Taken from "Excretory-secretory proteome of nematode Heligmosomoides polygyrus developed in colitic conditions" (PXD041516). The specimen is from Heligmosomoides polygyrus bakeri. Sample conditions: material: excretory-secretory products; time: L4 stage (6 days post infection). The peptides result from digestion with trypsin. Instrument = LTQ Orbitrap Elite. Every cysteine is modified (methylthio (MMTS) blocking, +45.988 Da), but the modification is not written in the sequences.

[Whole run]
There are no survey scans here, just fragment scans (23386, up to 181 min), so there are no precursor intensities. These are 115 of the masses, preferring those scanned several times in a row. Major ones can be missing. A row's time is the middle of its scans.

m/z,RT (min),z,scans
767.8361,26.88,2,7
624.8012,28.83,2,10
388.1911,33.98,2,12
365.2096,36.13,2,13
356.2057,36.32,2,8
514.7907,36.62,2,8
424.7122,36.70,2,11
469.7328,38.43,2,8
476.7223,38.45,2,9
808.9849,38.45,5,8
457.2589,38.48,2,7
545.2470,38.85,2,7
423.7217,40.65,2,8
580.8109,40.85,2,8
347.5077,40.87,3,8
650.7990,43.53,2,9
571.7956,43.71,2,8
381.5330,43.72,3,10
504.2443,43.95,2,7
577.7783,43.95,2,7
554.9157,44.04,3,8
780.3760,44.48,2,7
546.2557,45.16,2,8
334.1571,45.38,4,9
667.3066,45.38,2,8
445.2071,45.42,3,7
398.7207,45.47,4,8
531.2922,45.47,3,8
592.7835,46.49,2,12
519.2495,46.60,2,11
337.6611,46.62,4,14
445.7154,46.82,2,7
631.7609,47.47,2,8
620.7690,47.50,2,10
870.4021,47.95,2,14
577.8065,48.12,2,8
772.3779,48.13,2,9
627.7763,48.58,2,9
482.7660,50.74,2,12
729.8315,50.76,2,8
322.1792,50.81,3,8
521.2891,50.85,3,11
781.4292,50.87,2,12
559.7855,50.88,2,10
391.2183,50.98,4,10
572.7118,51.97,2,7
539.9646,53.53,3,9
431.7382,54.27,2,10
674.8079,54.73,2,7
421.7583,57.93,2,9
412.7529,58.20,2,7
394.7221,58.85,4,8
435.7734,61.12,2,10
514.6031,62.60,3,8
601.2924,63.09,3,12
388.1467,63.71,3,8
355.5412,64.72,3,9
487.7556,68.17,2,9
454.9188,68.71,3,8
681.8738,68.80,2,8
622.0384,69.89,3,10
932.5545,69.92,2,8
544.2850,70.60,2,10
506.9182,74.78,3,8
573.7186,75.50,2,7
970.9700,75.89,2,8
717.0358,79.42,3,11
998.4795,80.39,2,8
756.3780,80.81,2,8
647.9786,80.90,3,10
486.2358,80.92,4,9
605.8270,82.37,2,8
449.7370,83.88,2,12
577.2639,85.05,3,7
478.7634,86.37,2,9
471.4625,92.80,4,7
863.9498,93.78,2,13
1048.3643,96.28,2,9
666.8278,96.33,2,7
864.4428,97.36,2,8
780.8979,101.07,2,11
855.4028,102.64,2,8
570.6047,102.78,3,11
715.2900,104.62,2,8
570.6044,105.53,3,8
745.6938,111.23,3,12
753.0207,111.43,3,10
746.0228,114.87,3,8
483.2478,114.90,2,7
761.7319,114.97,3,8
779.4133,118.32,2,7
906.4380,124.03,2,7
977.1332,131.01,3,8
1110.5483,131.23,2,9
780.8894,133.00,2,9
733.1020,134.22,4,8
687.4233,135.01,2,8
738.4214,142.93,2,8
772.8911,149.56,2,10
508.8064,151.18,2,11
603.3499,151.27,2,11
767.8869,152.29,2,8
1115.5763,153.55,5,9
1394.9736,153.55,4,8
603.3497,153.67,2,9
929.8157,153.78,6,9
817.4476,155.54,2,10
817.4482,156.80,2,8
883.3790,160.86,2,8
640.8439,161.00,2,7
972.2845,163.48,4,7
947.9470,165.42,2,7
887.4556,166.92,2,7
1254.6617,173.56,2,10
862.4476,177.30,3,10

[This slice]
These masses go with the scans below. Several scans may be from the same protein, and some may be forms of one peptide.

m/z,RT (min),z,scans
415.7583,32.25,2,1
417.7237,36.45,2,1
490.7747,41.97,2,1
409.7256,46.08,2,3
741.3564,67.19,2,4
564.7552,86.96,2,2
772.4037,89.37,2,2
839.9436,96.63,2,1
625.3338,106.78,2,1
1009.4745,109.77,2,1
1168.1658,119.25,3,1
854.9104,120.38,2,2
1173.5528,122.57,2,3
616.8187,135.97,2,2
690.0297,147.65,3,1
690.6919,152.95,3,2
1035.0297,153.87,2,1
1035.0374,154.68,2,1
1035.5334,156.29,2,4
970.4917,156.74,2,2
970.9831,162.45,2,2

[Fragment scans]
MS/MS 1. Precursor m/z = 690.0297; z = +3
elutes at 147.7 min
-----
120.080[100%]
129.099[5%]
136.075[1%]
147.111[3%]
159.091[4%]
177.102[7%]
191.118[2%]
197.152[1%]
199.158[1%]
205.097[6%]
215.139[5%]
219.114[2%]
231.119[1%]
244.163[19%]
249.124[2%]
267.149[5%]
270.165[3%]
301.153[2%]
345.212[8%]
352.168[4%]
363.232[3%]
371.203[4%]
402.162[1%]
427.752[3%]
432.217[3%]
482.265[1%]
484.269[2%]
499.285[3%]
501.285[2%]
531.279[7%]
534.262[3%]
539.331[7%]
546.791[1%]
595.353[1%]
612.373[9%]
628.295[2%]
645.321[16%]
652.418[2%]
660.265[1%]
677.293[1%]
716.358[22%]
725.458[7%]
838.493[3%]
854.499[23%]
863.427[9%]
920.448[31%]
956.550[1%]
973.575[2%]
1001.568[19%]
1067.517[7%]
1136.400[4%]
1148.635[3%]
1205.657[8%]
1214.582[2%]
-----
Explained peaks: Imm-F = 120.08, y1 = 147.11, int FG-CO = 177.10, int FA-CO = 191.12, int FG = 205.10, int FA = 219.11, y2 = 244.16, y3 = 345.21, int FFG = 352.17, b6++ = 363.23, int NGET = 402.16, b7++ = 427.75, y8++ = 432.22, b4-NH3 = 482.27, b4 = 499.29, b8++ = 501.29, y5 = 531.28, y10++ = 534.26, b5 = 612.37, y6-NH3 = 628.30, y6 = 645.32, y7 = 716.36, b6 = 725.46, b7 = 854.50, y8 = 863.43, y9 = 920.45, a8 = 973.58, b8 = 1001.57, y10 = 1067.52, b9 = 1148.64, b10 = 1205.66, y11 = 1214.58
Match: KLEQLLEFFGFANGETPK (0.99)
Protein: C-type lectin domain-containing protein (HPBE_LOCUS14505, A0A3P7ZD72)

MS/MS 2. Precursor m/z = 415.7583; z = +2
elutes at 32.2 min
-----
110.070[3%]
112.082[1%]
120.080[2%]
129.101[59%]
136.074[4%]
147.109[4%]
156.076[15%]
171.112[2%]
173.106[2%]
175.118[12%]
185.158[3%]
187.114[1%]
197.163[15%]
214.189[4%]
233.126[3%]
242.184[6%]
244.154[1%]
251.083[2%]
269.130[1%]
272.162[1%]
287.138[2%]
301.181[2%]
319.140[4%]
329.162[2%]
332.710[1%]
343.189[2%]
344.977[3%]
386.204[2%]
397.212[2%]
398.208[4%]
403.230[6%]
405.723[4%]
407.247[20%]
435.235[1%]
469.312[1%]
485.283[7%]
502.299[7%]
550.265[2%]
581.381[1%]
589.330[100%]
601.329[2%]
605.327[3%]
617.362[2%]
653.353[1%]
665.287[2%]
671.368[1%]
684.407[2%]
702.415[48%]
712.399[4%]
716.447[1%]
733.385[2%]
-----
Explained peaks: y1 = 175.12, a2 = 214.19, b2 = 242.18, y2-NH3 = 287.14, y3-NH3 = 386.20, y3 = 403.23, parent-NH3++ = 407.25, y4 = 502.30, y5 = 589.33, y6-H2O = 684.41, y6 = 702.42
Match: KISVVER (0.99)
Protein: C-type lectin domain-containing protein (HPBE_LOCUS14505, A0A3P7ZD72)

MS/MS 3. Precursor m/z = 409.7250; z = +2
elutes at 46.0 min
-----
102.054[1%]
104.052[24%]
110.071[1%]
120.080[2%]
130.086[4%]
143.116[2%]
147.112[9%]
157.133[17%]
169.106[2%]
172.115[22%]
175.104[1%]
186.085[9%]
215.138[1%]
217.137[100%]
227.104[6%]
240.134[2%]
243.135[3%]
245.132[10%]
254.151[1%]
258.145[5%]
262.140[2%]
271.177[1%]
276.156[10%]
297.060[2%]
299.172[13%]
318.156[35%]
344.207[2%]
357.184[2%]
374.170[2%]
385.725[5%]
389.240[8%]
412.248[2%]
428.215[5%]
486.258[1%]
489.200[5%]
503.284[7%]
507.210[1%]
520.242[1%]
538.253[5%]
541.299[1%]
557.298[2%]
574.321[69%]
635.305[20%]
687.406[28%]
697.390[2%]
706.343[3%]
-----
Explained peaks: Imm-E = 102.05, Imm-M = 104.05, y1-NH3 = 130.09, y1 = 147.11, int LE-CO = 215.14, a2 = 217.14, int LE = 243.14, b2 = 245.13, y2-H2O = 258.15, y2 = 276.16, int IAN = 299.17, y6++ = 344.21, y3 = 389.24, int ANLE = 428.22, y4-NH3 = 486.26, y4 = 503.28, y5-NH3 = 557.30, y5 = 574.32, y6 = 687.41
Match: MIANLEK (0.99)
Protein: C-type lectin domain-containing protein (HPBE_LOCUS14505, A0A3P7ZD72)

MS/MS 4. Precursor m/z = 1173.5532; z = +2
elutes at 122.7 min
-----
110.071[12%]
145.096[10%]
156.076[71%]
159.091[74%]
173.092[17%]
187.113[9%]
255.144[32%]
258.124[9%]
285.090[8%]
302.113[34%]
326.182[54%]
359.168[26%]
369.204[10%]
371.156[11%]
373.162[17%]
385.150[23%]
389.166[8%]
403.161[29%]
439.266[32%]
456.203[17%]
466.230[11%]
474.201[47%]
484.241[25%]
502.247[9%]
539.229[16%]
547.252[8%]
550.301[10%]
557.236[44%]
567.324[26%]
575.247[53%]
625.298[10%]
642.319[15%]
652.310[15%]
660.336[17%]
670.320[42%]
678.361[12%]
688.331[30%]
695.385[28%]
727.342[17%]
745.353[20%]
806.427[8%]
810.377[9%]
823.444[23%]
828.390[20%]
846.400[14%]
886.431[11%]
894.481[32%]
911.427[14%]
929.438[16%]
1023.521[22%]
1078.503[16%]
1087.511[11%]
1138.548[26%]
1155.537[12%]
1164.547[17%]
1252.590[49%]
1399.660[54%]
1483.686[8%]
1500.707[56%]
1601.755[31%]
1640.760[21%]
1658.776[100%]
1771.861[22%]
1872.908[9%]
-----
Explained peaks: no ion series assigned
Match: not identified

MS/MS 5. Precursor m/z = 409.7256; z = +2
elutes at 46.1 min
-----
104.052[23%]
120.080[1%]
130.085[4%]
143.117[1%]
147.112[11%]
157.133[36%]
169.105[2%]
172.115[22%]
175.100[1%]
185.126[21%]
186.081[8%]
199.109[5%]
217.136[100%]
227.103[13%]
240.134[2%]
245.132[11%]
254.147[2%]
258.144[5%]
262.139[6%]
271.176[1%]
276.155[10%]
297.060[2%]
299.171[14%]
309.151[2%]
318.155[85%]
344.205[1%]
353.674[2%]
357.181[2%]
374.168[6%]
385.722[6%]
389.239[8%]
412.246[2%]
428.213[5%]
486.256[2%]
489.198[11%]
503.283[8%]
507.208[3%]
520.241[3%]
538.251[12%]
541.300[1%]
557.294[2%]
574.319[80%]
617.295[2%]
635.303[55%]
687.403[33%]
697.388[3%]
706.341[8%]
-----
Same precursor as scan 3 and at about the same time. Shared peaks include that scan's b2, y1, y2, y3, y4, y5, y6 and y6++.
Explained peaks: Imm-M = 104.05, y1-NH3 = 130.09, y1 = 147.11, a2 = 217.14, b2 = 245.13, y2-H2O = 258.14, y2 = 276.16, int IAN = 299.17, y6++ = 344.21, y3 = 389.24, int ANLE = 428.21, y4-NH3 = 486.26, y4 = 503.28, y5-NH3 = 557.29, y5 = 574.32, y6 = 687.40
Match: MIANLEK (0.99)
Protein: C-type lectin domain-containing protein (HPBE_LOCUS14505, A0A3P7ZD72)

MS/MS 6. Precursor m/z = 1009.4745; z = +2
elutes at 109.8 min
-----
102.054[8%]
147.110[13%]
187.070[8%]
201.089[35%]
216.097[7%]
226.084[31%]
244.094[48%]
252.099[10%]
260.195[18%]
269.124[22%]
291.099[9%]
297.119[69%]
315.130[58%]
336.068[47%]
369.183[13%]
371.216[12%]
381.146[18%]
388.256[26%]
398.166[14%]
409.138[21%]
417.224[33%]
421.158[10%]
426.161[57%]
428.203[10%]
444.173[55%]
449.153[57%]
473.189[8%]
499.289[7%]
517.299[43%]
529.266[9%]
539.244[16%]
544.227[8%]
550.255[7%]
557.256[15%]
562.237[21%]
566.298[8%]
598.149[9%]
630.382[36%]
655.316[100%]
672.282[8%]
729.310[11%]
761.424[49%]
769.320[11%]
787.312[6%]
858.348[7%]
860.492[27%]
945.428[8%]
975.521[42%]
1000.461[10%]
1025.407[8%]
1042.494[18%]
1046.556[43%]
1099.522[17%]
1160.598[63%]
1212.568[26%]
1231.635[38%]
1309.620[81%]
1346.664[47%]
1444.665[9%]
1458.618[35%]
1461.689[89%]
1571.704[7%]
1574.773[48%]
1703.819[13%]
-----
Explained peaks: a1 = 102.05, int DA = 187.07, int AE = 201.09, a2 = 216.10, b2-H2O = 226.08, b2 = 244.09, y2 = 260.20, b3-H2O = 297.12, b3 = 315.13, y3 = 388.26, b4-H2O = 426.16, b4 = 444.17, int ELDD = 473.19, y4-H2O = 499.29, y4 = 517.30, a5 = 529.27, b5-H2O = 539.24, b5 = 557.26, y5 = 630.38, b6 = 672.28, y6 = 761.42, b7 = 787.31, b8 = 858.35, y7 = 860.49, y8 = 975.52, parent-H2O++ = 1000.46, y9 = 1046.56, y10 = 1160.60, y11 = 1231.64, y12 = 1346.66, y13-NH3 = 1444.67, y13 = 1461.69, y14 = 1574.77, y15 = 1703.82
Match: ENAELDDANADVMLEQLK (0.99)
Protein: E1 ubiquitin-activating enzyme (HPBE_LOCUS20873, A0A3P8BKM2)

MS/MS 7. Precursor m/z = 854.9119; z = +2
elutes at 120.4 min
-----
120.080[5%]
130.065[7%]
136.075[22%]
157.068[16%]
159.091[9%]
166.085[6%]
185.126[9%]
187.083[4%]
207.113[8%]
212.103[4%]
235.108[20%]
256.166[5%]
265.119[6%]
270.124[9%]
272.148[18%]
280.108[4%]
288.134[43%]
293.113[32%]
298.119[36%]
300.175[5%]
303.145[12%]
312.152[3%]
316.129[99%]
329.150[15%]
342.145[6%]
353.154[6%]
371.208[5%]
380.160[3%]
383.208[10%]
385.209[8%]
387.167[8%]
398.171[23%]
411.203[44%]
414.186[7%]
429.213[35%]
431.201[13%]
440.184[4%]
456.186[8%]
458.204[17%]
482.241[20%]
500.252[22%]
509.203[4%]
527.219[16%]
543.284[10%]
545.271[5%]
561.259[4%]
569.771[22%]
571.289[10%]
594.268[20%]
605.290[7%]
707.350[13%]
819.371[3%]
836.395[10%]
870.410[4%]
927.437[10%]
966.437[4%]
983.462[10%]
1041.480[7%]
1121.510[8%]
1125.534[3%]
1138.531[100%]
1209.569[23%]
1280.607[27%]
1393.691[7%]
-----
Explained peaks: Imm-F = 120.08, Imm-Y = 136.08, Imm-W = 159.09, int PN = 212.10, int IAA = 256.17, a2 = 288.13, b2-H2O = 298.12, y2 = 303.15, b2 = 316.13, int WIA = 371.21, b3-H2O = 411.20, b3 = 429.21, y3 = 431.20, b4-H2O = 482.24, b4 = 500.25, int PNGYL = 545.27, y9-NH3++ = 561.26, y9++ = 569.77, b5 = 571.29, y4 = 594.27, y10++ = 605.29, y5 = 707.35, y6 = 870.41, y7 = 927.44, y8 = 1041.48, y9-NH3 = 1121.51, y9 = 1138.53, y10 = 1209.57, y11 = 1280.61, y12 = 1393.69
Match: EWIAAPNGYLYQFH (0.99)
Protein: C-type lectin domain-containing protein (HPBE_LOCUS14505, A0A3P7ZD72)

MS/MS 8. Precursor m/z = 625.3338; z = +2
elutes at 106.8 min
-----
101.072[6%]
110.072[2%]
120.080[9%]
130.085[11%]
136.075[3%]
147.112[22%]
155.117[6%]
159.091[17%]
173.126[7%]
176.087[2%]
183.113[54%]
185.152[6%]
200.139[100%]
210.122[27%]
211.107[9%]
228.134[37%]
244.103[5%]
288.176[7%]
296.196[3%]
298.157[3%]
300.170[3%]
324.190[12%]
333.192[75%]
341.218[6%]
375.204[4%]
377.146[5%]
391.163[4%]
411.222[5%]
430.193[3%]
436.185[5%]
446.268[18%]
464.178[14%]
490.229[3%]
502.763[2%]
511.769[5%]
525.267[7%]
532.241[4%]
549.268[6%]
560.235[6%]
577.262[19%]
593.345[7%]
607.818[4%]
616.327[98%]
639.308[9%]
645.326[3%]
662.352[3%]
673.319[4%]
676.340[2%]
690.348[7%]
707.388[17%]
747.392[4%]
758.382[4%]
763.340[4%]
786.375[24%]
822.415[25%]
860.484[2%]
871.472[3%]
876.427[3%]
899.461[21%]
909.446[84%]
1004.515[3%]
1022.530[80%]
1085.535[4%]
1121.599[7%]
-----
Explained peaks: a1 = 101.07, Imm-F = 120.08, y1-NH3 = 130.09, y1 = 147.11, Imm-W = 159.09, a2 = 200.14, b2-H2O = 210.12, b2-NH3 = 211.11, b2 = 228.13, int IW = 300.17, b3-NH3 = 324.19, y2 = 333.19, b3 = 341.22, int NFI = 375.20, int DNF = 377.15, b4-NH3 = 411.22, int LSDN = 430.19, int SDNF = 464.18, int DNFI = 490.23, y8-H2O++ = 502.76, y8++ = 511.77, b5-H2O = 525.27, y4 = 593.35, parent-H2O++ = 616.33, b6-H2O = 639.31, y5 = 707.39, b7-H2O = 786.38, y6 = 822.42, b8-H2O = 899.46, y7 = 909.45, y8-H2O = 1004.52, y8 = 1022.53, b9-H2O = 1085.54, y9 = 1121.60
Match: QVLSDNFIWK (0.99)
Protein: C-type lectin domain-containing protein (HPBE_LOCUS14505, A0A3P7ZD72)

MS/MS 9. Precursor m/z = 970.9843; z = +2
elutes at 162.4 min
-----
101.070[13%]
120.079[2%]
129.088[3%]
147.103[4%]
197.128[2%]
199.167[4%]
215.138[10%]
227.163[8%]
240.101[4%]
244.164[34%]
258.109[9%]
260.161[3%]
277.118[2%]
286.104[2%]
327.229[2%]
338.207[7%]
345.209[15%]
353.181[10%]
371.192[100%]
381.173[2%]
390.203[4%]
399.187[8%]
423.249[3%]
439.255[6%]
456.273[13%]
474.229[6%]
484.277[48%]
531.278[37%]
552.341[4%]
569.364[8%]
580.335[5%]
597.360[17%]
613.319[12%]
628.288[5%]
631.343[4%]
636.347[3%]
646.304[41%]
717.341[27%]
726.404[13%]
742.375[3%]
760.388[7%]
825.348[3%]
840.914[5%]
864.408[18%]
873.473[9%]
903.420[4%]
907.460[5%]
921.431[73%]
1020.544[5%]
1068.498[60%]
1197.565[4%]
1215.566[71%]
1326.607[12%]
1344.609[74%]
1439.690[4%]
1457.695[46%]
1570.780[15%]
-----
Compared with scan 1, this peptide measures about 127.11 Da lighter. Shared peaks include that scan's y2, y3 and y5.
Explained peaks: Imm-Q = 101.07, Imm-F = 120.08, a2 = 215.14, y2 = 244.16, int EQ = 258.11, int EF = 277.12, y3 = 345.21, b3-H2O = 353.18, b3 = 371.19, int LEF = 390.20, b4 = 484.28, y5 = 531.28, a5 = 569.36, b5-NH3 = 580.34, b5 = 597.36, y6-H2O = 628.29, y6 = 646.30, y7 = 717.34, b6 = 726.40, y15-H2O++ = 840.91, y8 = 864.41, b7 = 873.47, y9-H2O = 903.42, y9 = 921.43, b8 = 1020.54, y10 = 1068.50, y11-H2O = 1197.57, y11 = 1215.57, y12-H2O = 1326.61, y12 = 1344.61, y13-H2O = 1439.69, y13 = 1457.70, y14 = 1570.78
Match: LEQLLEFFGFAN[Deamidated]GETPK (0.99)
Protein: C-type lectin domain-containing protein (HPBE_LOCUS14505, A0A3P7ZD72)

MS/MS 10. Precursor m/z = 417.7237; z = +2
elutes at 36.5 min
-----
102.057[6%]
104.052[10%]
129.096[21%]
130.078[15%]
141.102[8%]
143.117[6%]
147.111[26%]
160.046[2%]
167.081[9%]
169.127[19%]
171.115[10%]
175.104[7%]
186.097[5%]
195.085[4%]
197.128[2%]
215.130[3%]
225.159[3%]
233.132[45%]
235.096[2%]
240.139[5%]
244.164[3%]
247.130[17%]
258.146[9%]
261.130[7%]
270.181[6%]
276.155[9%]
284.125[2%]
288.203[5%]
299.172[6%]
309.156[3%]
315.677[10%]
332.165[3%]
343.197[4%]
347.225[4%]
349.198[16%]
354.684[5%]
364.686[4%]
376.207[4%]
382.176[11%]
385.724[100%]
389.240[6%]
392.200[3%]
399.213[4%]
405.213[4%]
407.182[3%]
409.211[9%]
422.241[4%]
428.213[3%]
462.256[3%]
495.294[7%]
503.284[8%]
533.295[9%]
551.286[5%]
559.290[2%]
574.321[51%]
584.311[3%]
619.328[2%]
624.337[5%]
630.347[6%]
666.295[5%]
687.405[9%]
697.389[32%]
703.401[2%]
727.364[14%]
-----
Compared with scan 5, the neutral mass is about 16.00 Da heavier. The peaks in common include that scan's y1, y2, y3, y4, y5 and y6. Moved by the same mass: that scan's b2 to 261.13.
Explained peaks: Imm-M = 104.05, y1 = 147.11, b2-CH4SO = 197.13, a2 = 233.13, y2-H2O = 258.15, b2 = 261.13, y2 = 276.16, int IAN = 299.17, b3 = 332.17, parent-CH4SO++ = 385.72, y3 = 389.24, parent-NH3++ = 409.21, int ANLE = 428.21, b5-CH4SO = 495.29, y4 = 503.28, b5 = 559.29, y5 = 574.32, b6-CH4SO = 624.34, y6 = 687.41
Match: M[Oxidation]IANLEK (0.99)
Protein: C-type lectin domain-containing protein (HPBE_LOCUS14505, A0A3P7ZD72)

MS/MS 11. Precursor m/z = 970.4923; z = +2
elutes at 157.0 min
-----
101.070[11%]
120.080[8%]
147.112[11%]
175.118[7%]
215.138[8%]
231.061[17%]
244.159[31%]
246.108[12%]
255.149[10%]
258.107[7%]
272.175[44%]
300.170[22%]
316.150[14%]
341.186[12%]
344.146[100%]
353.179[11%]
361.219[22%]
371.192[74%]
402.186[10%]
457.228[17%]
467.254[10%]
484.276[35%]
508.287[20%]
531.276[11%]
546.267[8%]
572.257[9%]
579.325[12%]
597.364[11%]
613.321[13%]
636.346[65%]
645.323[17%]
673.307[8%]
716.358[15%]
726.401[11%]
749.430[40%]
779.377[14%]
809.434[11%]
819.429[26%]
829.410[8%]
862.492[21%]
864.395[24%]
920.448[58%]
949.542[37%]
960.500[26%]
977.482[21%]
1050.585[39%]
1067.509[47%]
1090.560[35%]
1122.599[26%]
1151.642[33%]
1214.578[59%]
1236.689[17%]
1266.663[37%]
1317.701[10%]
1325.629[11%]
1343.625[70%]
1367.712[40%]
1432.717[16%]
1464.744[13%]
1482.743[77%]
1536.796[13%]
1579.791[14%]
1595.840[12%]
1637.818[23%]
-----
Relative to scan 9, this peptide measures about 0.98 Da lighter. Shared peaks include scan 9's b3, b4, b5, b6 and y5. Shifted by that mass: scan 9's y6 to 645.32, y7 to 716.36, y9 to 920.45, y10 to 1067.51, y11 to 1214.58.
Explained peaks: Imm-Q = 101.07, Imm-F = 120.08, y1 = 147.11, a2 = 215.14, b3-H2O = 353.18, b3 = 371.19, y4-NH3 = 457.23, b4-NH3 = 467.25, b4 = 484.28, y5 = 531.28, b5 = 597.36, y6 = 645.32, y7 = 716.36, b6 = 726.40, y9 = 920.45, y10 = 1067.51, y11 = 1214.58, y12-H2O = 1325.63, y12 = 1343.63
Match: LEQLLEFFGFANGETPK (0.99)
Protein: C-type lectin domain-containing protein (HPBE_LOCUS14505, A0A3P7ZD72)

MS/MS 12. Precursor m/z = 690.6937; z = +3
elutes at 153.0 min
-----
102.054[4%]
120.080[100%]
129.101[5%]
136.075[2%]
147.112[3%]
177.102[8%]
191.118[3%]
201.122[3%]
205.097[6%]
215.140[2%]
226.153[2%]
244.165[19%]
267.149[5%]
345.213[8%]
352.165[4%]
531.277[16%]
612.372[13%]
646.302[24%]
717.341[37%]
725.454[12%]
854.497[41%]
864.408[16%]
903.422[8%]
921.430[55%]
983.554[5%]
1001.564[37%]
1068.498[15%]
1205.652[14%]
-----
Explained peaks: Imm-E = 102.05, Imm-F = 120.08, y1-H2O = 129.10, y1 = 147.11, int FG-CO = 177.10, int FG = 205.10, y2-H2O = 226.15, y2 = 244.17, y3 = 345.21, int FFG = 352.17, y5 = 531.28, b5 = 612.37, y6 = 646.30, y7 = 717.34, b6 = 725.45, b7 = 854.50, y8 = 864.41, y9-H2O = 903.42, y9 = 921.43, b8-H2O = 983.55, b8 = 1001.56, y10 = 1068.50, b10 = 1205.65
Match: KLEQLLEFFGFAN[Deamidated]GETPK with an M+1 precursor (0.90)
Protein: C-type lectin domain-containing protein (HPBE_LOCUS14505, A0A3P7ZD72)

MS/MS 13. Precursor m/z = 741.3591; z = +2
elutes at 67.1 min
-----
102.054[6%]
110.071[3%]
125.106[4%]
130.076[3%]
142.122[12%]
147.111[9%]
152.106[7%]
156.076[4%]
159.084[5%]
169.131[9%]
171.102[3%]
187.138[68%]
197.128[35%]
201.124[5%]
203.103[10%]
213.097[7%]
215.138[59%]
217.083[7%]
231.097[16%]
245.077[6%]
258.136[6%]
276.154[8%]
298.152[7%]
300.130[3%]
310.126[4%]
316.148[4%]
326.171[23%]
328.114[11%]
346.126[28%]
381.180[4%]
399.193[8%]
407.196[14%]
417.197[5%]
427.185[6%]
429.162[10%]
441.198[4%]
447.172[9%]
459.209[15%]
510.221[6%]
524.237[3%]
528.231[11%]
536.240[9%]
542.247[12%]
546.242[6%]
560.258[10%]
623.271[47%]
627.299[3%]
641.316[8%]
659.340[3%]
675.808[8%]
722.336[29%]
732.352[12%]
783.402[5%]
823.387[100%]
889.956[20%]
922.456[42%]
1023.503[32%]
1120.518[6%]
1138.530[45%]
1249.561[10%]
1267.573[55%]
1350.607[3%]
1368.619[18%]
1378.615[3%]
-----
Explained peaks: Imm-E = 102.05, y1 = 147.11, b2-H2O = 197.13, int TV = 201.12, int TE-CO = 203.10, b2 = 215.14, int DT = 217.08, int TE = 231.10, int ED = 245.08, y2 = 276.15, b3-H2O = 326.17, int TED-H2O = 328.11, int TED = 346.13, y3 = 407.20, int DTVT = 417.20, b4-H2O = 441.20, int TEDT = 447.17, b4 = 459.21, y4 = 536.24, b5-H2O = 542.25, b5 = 560.26, y5 = 623.27, b6-H2O = 641.32, y12-H2O++ = 675.81, y6 = 722.34, parent-H2O++ = 732.35, y7 = 823.39, y8 = 922.46, y9 = 1023.50, y10-H2O = 1120.52, y10 = 1138.53, y11-H2O = 1249.56, y11 = 1267.57, y12-H2O = 1350.61, y12 = 1368.62
Match: LTEDTVTVSEMEK (0.99)
Protein: C-type lectin domain-containing protein (HPBE_LOCUS14505, A0A3P7ZD72)

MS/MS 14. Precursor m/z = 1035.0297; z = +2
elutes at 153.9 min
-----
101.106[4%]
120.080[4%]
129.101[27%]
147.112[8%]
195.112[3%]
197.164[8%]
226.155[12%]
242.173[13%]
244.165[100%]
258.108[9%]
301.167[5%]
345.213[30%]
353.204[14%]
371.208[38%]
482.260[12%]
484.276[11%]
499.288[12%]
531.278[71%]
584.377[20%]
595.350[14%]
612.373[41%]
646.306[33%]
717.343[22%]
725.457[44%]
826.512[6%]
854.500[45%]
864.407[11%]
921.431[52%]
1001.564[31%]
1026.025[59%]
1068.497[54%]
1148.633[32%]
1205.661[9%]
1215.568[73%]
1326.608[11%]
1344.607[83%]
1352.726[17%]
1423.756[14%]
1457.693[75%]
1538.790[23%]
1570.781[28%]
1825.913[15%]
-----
Relative to scan 1, the neutral mass is about 0.98 Da heavier. Shared peaks include scan 1's b7, b8, b9, b10, y1, y2, y3 and y5. Shifted by that mass: that scan's y6 to 646.31, y7 to 717.34, y8 to 864.41, y9 to 921.43, y10 to 1068.50.
Explained peaks: a1 = 101.11, Imm-F = 120.08, y1-H2O = 129.10, y1 = 147.11, y2-H2O = 226.16, y2 = 244.17, int EQ = 258.11, y3 = 345.21, b4-NH3 = 482.26, int LEQL = 484.28, b4 = 499.29, y5 = 531.28, a5 = 584.38, b5-NH3 = 595.35, b5 = 612.37, y6 = 646.31, y7 = 717.34, b6 = 725.46, b7 = 854.50, y8 = 864.41, y9 = 921.43, b8 = 1001.56, parent-H2O++ = 1026.03, y10 = 1068.50, b9 = 1148.63, b10 = 1205.66, y11 = 1215.57, y12-H2O = 1326.61, y12 = 1344.61, b11 = 1352.73, b12 = 1423.76, y13 = 1457.69, b13 = 1538.79, y14 = 1570.78, b16 = 1825.91
Match: KLEQLLEFFGFAN[Deamidated]GETPK (0.99)
Protein: C-type lectin domain-containing protein (HPBE_LOCUS14505, A0A3P7ZD72)

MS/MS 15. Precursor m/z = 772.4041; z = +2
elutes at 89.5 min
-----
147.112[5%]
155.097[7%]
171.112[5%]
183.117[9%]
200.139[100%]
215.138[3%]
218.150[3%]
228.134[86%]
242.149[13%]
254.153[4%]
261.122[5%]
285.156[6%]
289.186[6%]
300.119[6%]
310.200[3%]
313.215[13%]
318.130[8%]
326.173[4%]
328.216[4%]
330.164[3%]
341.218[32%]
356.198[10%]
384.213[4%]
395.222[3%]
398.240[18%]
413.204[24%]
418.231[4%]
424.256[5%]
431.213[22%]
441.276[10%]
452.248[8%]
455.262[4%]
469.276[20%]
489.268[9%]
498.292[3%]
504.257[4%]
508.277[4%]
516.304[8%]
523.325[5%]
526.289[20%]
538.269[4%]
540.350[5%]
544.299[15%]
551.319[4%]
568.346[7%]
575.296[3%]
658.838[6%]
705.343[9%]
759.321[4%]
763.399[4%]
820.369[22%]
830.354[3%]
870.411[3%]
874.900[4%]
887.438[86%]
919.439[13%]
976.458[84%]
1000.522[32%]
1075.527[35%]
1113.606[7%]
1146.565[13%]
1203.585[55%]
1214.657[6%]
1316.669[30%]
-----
Explained peaks: y1 = 147.11, int LG = 171.11, a2 = 200.14, y2 = 218.15, b2 = 228.13, int LGA = 242.15, int GAVG = 285.16, y3 = 289.19, b3 = 341.22, b4 = 398.24, y4 = 418.23, b5-NH3 = 452.25, b5 = 469.28, y5 = 489.27, y11++ = 538.27, a6 = 540.35, b6-NH3 = 551.32, b6 = 568.35, y14++ = 658.84, y7 = 705.34, parent-H2O++ = 763.40, y8 = 820.37, y9 = 919.44, y10 = 976.46, y11 = 1075.53, y12 = 1146.57, y13 = 1203.59, y14 = 1316.67
Match: NILGAVGVDTDAEAAK (0.99)
Protein: Large ribosomal subunit protein P2 (HPBE_LOCUS26709, A0A183GVJ1)

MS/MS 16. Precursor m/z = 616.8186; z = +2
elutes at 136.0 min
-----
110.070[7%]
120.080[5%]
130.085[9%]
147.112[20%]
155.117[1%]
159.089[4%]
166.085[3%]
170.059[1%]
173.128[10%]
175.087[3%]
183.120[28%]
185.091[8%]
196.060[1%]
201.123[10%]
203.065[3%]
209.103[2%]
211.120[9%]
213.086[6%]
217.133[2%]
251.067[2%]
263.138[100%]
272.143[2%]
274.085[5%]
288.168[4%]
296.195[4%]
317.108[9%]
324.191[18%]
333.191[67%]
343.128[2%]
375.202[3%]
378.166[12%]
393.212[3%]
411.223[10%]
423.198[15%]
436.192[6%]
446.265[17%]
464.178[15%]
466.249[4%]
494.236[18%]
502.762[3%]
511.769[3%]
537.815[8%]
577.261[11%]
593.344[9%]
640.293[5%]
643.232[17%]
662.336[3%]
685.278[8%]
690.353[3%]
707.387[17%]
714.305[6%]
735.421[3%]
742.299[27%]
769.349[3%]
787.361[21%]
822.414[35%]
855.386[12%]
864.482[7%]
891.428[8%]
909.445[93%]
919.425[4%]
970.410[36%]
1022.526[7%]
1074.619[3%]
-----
Compared with scan 8, the neutral mass is about 17.03 Da lighter. The peaks in common include scan 8's y1, y2, y4, y5, y6, y7, y8 and y8++. Moved by the same mass: that scan's b3 to 324.19.
Explained peaks: Imm-F = 120.08, y1-NH3 = 130.09, y1 = 147.11, Imm-W = 159.09, int LS-CO = 173.13, int LS = 201.12, int SD = 203.07, a3 = 296.20, int SDN = 317.11, b3 = 324.19, y2 = 333.19, int NFI = 375.20, b4-H2O = 393.21, b4 = 411.22, int SDNF = 464.18, y8-H2O++ = 502.76, y8++ = 511.77, y4 = 593.34, b6 = 640.29, y5 = 707.39, b7-H2O = 769.35, b7 = 787.36, y6 = 822.41, y7-H2O = 891.43, y7 = 909.45, y8 = 1022.53
Match: [Gln->pyro-Glu]-QVLSDNFIWK (0.99)
Protein: C-type lectin domain-containing protein (HPBE_LOCUS14505, A0A3P7ZD72)

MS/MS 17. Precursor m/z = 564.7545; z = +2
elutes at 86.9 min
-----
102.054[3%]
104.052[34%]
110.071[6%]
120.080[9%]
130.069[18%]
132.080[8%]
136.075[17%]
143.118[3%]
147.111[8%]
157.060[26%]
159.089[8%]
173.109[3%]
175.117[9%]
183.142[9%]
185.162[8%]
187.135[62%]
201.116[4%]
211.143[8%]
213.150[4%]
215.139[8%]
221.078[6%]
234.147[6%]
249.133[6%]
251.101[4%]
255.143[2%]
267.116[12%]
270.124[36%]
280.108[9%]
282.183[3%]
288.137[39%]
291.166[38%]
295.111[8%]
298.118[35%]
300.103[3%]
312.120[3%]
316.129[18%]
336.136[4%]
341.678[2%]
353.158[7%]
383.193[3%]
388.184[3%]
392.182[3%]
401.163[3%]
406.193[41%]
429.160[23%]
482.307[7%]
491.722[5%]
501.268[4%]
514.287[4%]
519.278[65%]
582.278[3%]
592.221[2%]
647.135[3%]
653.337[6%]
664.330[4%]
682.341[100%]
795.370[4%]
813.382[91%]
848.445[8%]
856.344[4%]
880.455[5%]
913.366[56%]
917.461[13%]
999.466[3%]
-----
Explained peaks: a1 = 102.05, Imm-M = 104.05, Imm-Y = 136.08, y1 = 147.11, Imm-W = 159.09, y2 = 234.15, int MY-CO = 267.12, a2 = 288.14, y3 = 291.17, int MY = 295.11, b2-H2O = 298.12, b2 = 316.13, y4-H2O = 388.18, int YLD = 392.18, y4 = 406.19, b3-H2O = 429.16, y8-NH3++ = 491.72, y5-H2O = 501.27, y5 = 519.28, b4-H2O = 592.22, y6-H2O = 664.33, y6 = 682.34, y7-H2O = 795.37, y7 = 813.38, y8 = 999.47
Match: EWMYLDGSK (0.99)
Protein: C-type lectin domain-containing protein (HPBE_LOCUS14505, A0A3P7ZD72)

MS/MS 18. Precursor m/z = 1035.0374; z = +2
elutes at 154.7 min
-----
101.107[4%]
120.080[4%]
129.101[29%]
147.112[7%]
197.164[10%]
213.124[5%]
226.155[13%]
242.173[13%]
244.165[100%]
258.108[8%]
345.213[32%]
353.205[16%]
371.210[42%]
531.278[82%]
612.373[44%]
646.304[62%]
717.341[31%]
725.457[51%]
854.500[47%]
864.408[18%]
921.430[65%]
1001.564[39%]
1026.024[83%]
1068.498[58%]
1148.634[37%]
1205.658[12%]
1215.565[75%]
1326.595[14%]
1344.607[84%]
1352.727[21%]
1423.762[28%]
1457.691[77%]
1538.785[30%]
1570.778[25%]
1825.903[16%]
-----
The same precursor as scan 14. The peaks in common include that scan's y7, y8, y9, y10, y11, y12, y13 and y14.
Explained peaks: a1 = 101.11, Imm-F = 120.08, y1-H2O = 129.10, y1 = 147.11, y2-H2O = 226.16, y2 = 244.17, int EQ = 258.11, y3 = 345.21, y5 = 531.28, b5 = 612.37, y6 = 646.30, y7 = 717.34, b6 = 725.46, b7 = 854.50, y8 = 864.41, y9 = 921.43, b8 = 1001.56, parent-H2O++ = 1026.02, y10 = 1068.50, b9 = 1148.63, b10 = 1205.66, y11 = 1215.57, y12-H2O = 1326.60, y12 = 1344.61, b11 = 1352.73, b12 = 1423.76, y13 = 1457.69, b13 = 1538.79, y14 = 1570.78, b16 = 1825.90
Match: KLEQLLEFFGFAN[Deamidated]GETPK (0.99)
Protein: C-type lectin domain-containing protein (HPBE_LOCUS14505, A0A3P7ZD72)

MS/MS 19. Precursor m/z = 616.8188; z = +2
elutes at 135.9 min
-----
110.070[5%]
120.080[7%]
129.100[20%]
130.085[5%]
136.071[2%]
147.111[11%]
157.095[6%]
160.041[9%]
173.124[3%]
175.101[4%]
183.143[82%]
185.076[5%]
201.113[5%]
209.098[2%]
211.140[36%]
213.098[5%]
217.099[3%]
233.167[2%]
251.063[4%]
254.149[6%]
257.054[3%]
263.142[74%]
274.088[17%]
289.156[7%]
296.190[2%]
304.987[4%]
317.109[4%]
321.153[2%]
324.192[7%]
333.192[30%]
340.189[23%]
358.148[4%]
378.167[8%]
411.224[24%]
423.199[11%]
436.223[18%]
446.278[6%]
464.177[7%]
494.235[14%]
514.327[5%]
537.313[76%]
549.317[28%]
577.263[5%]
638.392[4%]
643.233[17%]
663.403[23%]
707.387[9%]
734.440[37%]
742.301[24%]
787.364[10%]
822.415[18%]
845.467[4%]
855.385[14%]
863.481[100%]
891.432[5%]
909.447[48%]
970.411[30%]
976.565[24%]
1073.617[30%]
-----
Same precursor as scan 16 and at about the same time. Recurring here: that scan's b3, b4, b7, y1, y2, y5, y6 and y7.
Explained peaks: Imm-F = 120.08, y1-NH3 = 130.09, y1 = 147.11, b3 = 324.19, y2 = 333.19, b4 = 411.22, y3 = 446.28, y5 = 707.39, b7 = 787.36, y6 = 822.42, y7-H2O = 891.43, y7 = 909.45
Match: [Gln->pyro-Glu]-QVLSDNFIWK (0.99)
Protein: C-type lectin domain-containing protein (HPBE_LOCUS14505, A0A3P7ZD72)

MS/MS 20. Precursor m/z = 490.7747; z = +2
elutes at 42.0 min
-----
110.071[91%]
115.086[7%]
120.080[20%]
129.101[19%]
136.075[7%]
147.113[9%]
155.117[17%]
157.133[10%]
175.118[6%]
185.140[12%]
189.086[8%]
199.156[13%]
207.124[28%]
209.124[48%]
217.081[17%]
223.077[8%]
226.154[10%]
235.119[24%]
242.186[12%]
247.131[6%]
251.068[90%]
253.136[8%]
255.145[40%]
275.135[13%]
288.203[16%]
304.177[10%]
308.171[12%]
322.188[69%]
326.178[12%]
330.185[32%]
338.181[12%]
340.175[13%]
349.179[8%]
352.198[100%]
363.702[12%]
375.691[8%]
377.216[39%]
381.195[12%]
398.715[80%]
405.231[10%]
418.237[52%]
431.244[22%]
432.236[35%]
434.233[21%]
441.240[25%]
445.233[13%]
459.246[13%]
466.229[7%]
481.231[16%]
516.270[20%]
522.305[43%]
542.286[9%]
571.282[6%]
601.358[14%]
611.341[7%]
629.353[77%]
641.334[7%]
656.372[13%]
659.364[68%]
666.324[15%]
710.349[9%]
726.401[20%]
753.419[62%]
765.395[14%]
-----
Explained peaks: no ion series assigned
Match: no confident match

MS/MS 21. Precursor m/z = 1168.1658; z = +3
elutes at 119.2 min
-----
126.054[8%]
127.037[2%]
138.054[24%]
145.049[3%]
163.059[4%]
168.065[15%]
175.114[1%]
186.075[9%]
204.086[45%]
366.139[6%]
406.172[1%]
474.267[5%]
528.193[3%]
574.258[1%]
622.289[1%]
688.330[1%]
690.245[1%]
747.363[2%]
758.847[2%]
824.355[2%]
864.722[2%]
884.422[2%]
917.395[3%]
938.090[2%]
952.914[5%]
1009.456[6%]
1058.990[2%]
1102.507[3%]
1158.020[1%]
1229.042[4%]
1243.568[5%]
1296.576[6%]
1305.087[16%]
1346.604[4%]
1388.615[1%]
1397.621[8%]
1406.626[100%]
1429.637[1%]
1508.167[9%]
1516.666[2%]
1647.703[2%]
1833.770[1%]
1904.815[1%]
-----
Explained peaks: HexNAc fragment oxonium = 138.05, HexNAc-2H2O oxonium = 168.07, HexNAc-H2O oxonium = 186.08, HexNAc oxonium = 204.09, HexHexNAc oxonium = 366.14, b3 = 406.17, y4 = 474.27, Hex2HexNAc oxonium = 528.19, b5-H2O = 574.26, y11++ = 622.29, b6-NH3 = 688.33, y7 = 747.36, y15++ = 824.36, y8 = 884.42, y16++ = 917.40, Y1+++ = 938.09, y17++ = 952.91, y18++ = 1009.46, y19++ = 1058.99, y20++ = 1102.51, y21-NH3++ = 1158.02, y11 = 1243.57, Y0++ = 1305.09, Y1++ = 1406.63, y13 = 1429.64, Y2++ = 1508.17, y14 = 1516.67, y15 = 1647.70, y16 = 1833.77, y17 = 1904.82
Match: YN[Glycan:HexNAc2Hex3]QSVIAWMSGEPFDHSADGLER with an M+1 precursor (0.90)
Protein: C-type lectin domain-containing protein (HPBE_LOCUS14505, A0A3P7ZD72)

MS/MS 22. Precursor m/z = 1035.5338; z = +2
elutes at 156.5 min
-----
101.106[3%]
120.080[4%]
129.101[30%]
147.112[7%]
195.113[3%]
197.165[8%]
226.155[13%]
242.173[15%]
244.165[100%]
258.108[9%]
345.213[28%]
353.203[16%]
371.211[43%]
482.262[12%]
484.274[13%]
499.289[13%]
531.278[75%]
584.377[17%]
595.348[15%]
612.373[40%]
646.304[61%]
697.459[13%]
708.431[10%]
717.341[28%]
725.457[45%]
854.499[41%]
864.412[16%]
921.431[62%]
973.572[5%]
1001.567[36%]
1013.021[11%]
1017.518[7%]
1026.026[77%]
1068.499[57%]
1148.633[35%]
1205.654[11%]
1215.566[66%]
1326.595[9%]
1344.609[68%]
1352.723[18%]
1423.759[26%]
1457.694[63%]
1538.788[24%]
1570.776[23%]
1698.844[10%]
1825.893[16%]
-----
Explained peaks: a1 = 101.11, Imm-F = 120.08, y1-H2O = 129.10, y1 = 147.11, y2-H2O = 226.16, y2 = 244.17, int EQ = 258.11, y3 = 345.21, b4-NH3 = 482.26, int LEQL = 484.27, b4 = 499.29, y5 = 531.28, a5 = 584.38, b5-NH3 = 595.35, b5 = 612.37, y6 = 646.30, a6 = 697.46, b6-NH3 = 708.43, y7 = 717.34, b6 = 725.46, b7 = 854.50, y8 = 864.41, y9 = 921.43, a8 = 973.57, b8 = 1001.57, parent-H2O++ = 1026.03, y10 = 1068.50, b9 = 1148.63, b10 = 1205.65, y11 = 1215.57, y12-H2O = 1326.60, y12 = 1344.61, b11 = 1352.72, b12 = 1423.76, y13 = 1457.69, b13 = 1538.79, y14 = 1570.78, y15 = 1698.84, b16 = 1825.89
Match: KLEQLLEFFGFAN[Deamidated]GETPK with an M+1 precursor (0.90)
Protein: C-type lectin domain-containing protein (HPBE_LOCUS14505, A0A3P7ZD72)

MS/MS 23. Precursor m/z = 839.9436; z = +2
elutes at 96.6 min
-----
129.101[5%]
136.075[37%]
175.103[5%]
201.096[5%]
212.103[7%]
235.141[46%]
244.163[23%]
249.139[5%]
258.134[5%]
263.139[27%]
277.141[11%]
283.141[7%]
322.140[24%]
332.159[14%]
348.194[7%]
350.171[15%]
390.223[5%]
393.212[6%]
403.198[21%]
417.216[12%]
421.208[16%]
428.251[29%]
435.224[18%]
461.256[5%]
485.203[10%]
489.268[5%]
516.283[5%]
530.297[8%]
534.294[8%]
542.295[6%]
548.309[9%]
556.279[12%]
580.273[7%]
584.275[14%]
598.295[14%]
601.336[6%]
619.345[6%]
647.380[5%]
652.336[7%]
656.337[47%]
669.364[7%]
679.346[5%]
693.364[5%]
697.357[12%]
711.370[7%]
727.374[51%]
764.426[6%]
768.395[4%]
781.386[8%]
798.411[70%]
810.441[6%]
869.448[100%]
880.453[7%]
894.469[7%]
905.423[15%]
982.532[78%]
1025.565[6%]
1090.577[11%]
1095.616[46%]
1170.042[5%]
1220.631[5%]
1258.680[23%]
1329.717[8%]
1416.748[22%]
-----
Explained peaks: y1-H2O = 129.10, Imm-Y = 136.08, int NP = 212.10, a2 = 235.14, y2 = 244.16, b2 = 263.14, int SAY = 322.14, b3-H2O = 332.16, int AYL = 348.19, b3 = 350.17, a4 = 393.21, b4-H2O = 403.20, b4 = 421.21, y4 = 428.25, y10++ = 435.22, y5 = 542.30, y12++ = 548.31, a5 = 556.28, b5 = 584.28, y7 = 656.34, a6 = 669.36, b6-H2O = 679.35, b6 = 697.36, y8 = 727.37, y9-NH3 = 781.39, y9 = 798.41, b7 = 810.44, y10 = 869.45, y11 = 982.53, y12 = 1095.62, y13 = 1258.68, y14 = 1329.72, y15 = 1416.75
Match: YVSAYLLAAAGGNPSPK (0.99)
Protein: Large ribosomal subunit protein P2 (HPBE_LOCUS26709, A0A183GVJ1)

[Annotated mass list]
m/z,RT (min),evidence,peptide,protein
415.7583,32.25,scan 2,KISVVER,C-type lectin domain-containing protein (A0A3P7ZD72)
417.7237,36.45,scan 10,M[Oxidation]IANLEK,C-type lectin domain-containing protein (A0A3P7ZD72)
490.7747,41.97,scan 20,unknown,-
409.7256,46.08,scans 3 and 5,MIANLEK,C-type lectin domain-containing protein (A0A3P7ZD72)
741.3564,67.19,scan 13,LTEDTVTVSEMEK,C-type lectin domain-containing protein (A0A3P7ZD72)
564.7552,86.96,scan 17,EWMYLDGSK,C-type lectin domain-containing protein (A0A3P7ZD72)
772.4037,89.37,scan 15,NILGAVGVDTDAEAAK,Large ribosomal subunit protein P2 (A0A183GVJ1)
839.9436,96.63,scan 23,YVSAYLLAAAGGNPSPK,Large ribosomal subunit protein P2 (A0A183GVJ1)
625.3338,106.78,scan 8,QVLSDNFIWK,C-type lectin domain-containing protein (A0A3P7ZD72)
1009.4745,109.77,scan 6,ENAELDDANADVMLEQLK,E1 ubiquitin-activating enzyme (A0A3P8BKM2)
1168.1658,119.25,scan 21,YN[Glycan:HexNAc2Hex3]QSVIAWMSGEPFDHSADGLER with an M+1 precursor,C-type lectin domain-containing protein (A0A3P7ZD72)
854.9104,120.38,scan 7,EWIAAPNGYLYQFH,C-type lectin domain-containing protein (A0A3P7ZD72)
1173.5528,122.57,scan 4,unknown,-
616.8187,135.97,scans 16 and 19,[Gln->pyro-Glu]-QVLSDNFIWK,C-type lectin domain-containing protein (A0A3P7ZD72)
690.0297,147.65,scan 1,KLEQLLEFFGFANGETPK,C-type lectin domain-containing protein (A0A3P7ZD72)
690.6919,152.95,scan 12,KLEQLLEFFGFAN[Deamidated]GETPK with an M+1 precursor,C-type lectin domain-containing protein (A0A3P7ZD72)
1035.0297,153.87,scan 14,KLEQLLEFFGFAN[Deamidated]GETPK,C-type lectin domain-containing protein (A0A3P7ZD72)
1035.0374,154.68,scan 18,KLEQLLEFFGFAN[Deamidated]GETPK,C-type lectin domain-containing protein (A0A3P7ZD72)
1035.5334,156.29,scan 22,KLEQLLEFFGFAN[Deamidated]GETPK with an M+1 precursor,C-type lectin domain-containing protein (A0A3P7ZD72)
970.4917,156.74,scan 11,LEQLLEFFGFANGETPK,C-type lectin domain-containing protein (A0A3P7ZD72)
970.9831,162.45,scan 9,LEQLLEFFGFAN[Deamidated]GETPK,C-type lectin domain-containing protein (A0A3P7ZD72)

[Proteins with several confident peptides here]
- Scans 1, 2, 3, 5, 7, 8, 9, 10, 11, 12, 13, 14, 16, 17, 18, 19, 21 and 22: 9 peptides of C-type lectin domain-containing protein (HPBE_LOCUS14505, A0A3P7ZD72). These scans cover residues 125-138, 199-230, 270-297, 536-548 and 598-610 of its 1166 residues.
- Scans 15 and 23: 2 peptides of Large ribosomal subunit protein P2 (HPBE_LOCUS26709, A0A183GVJ1). These scans cover residues 3-19 and 25-40 of its 73 residues.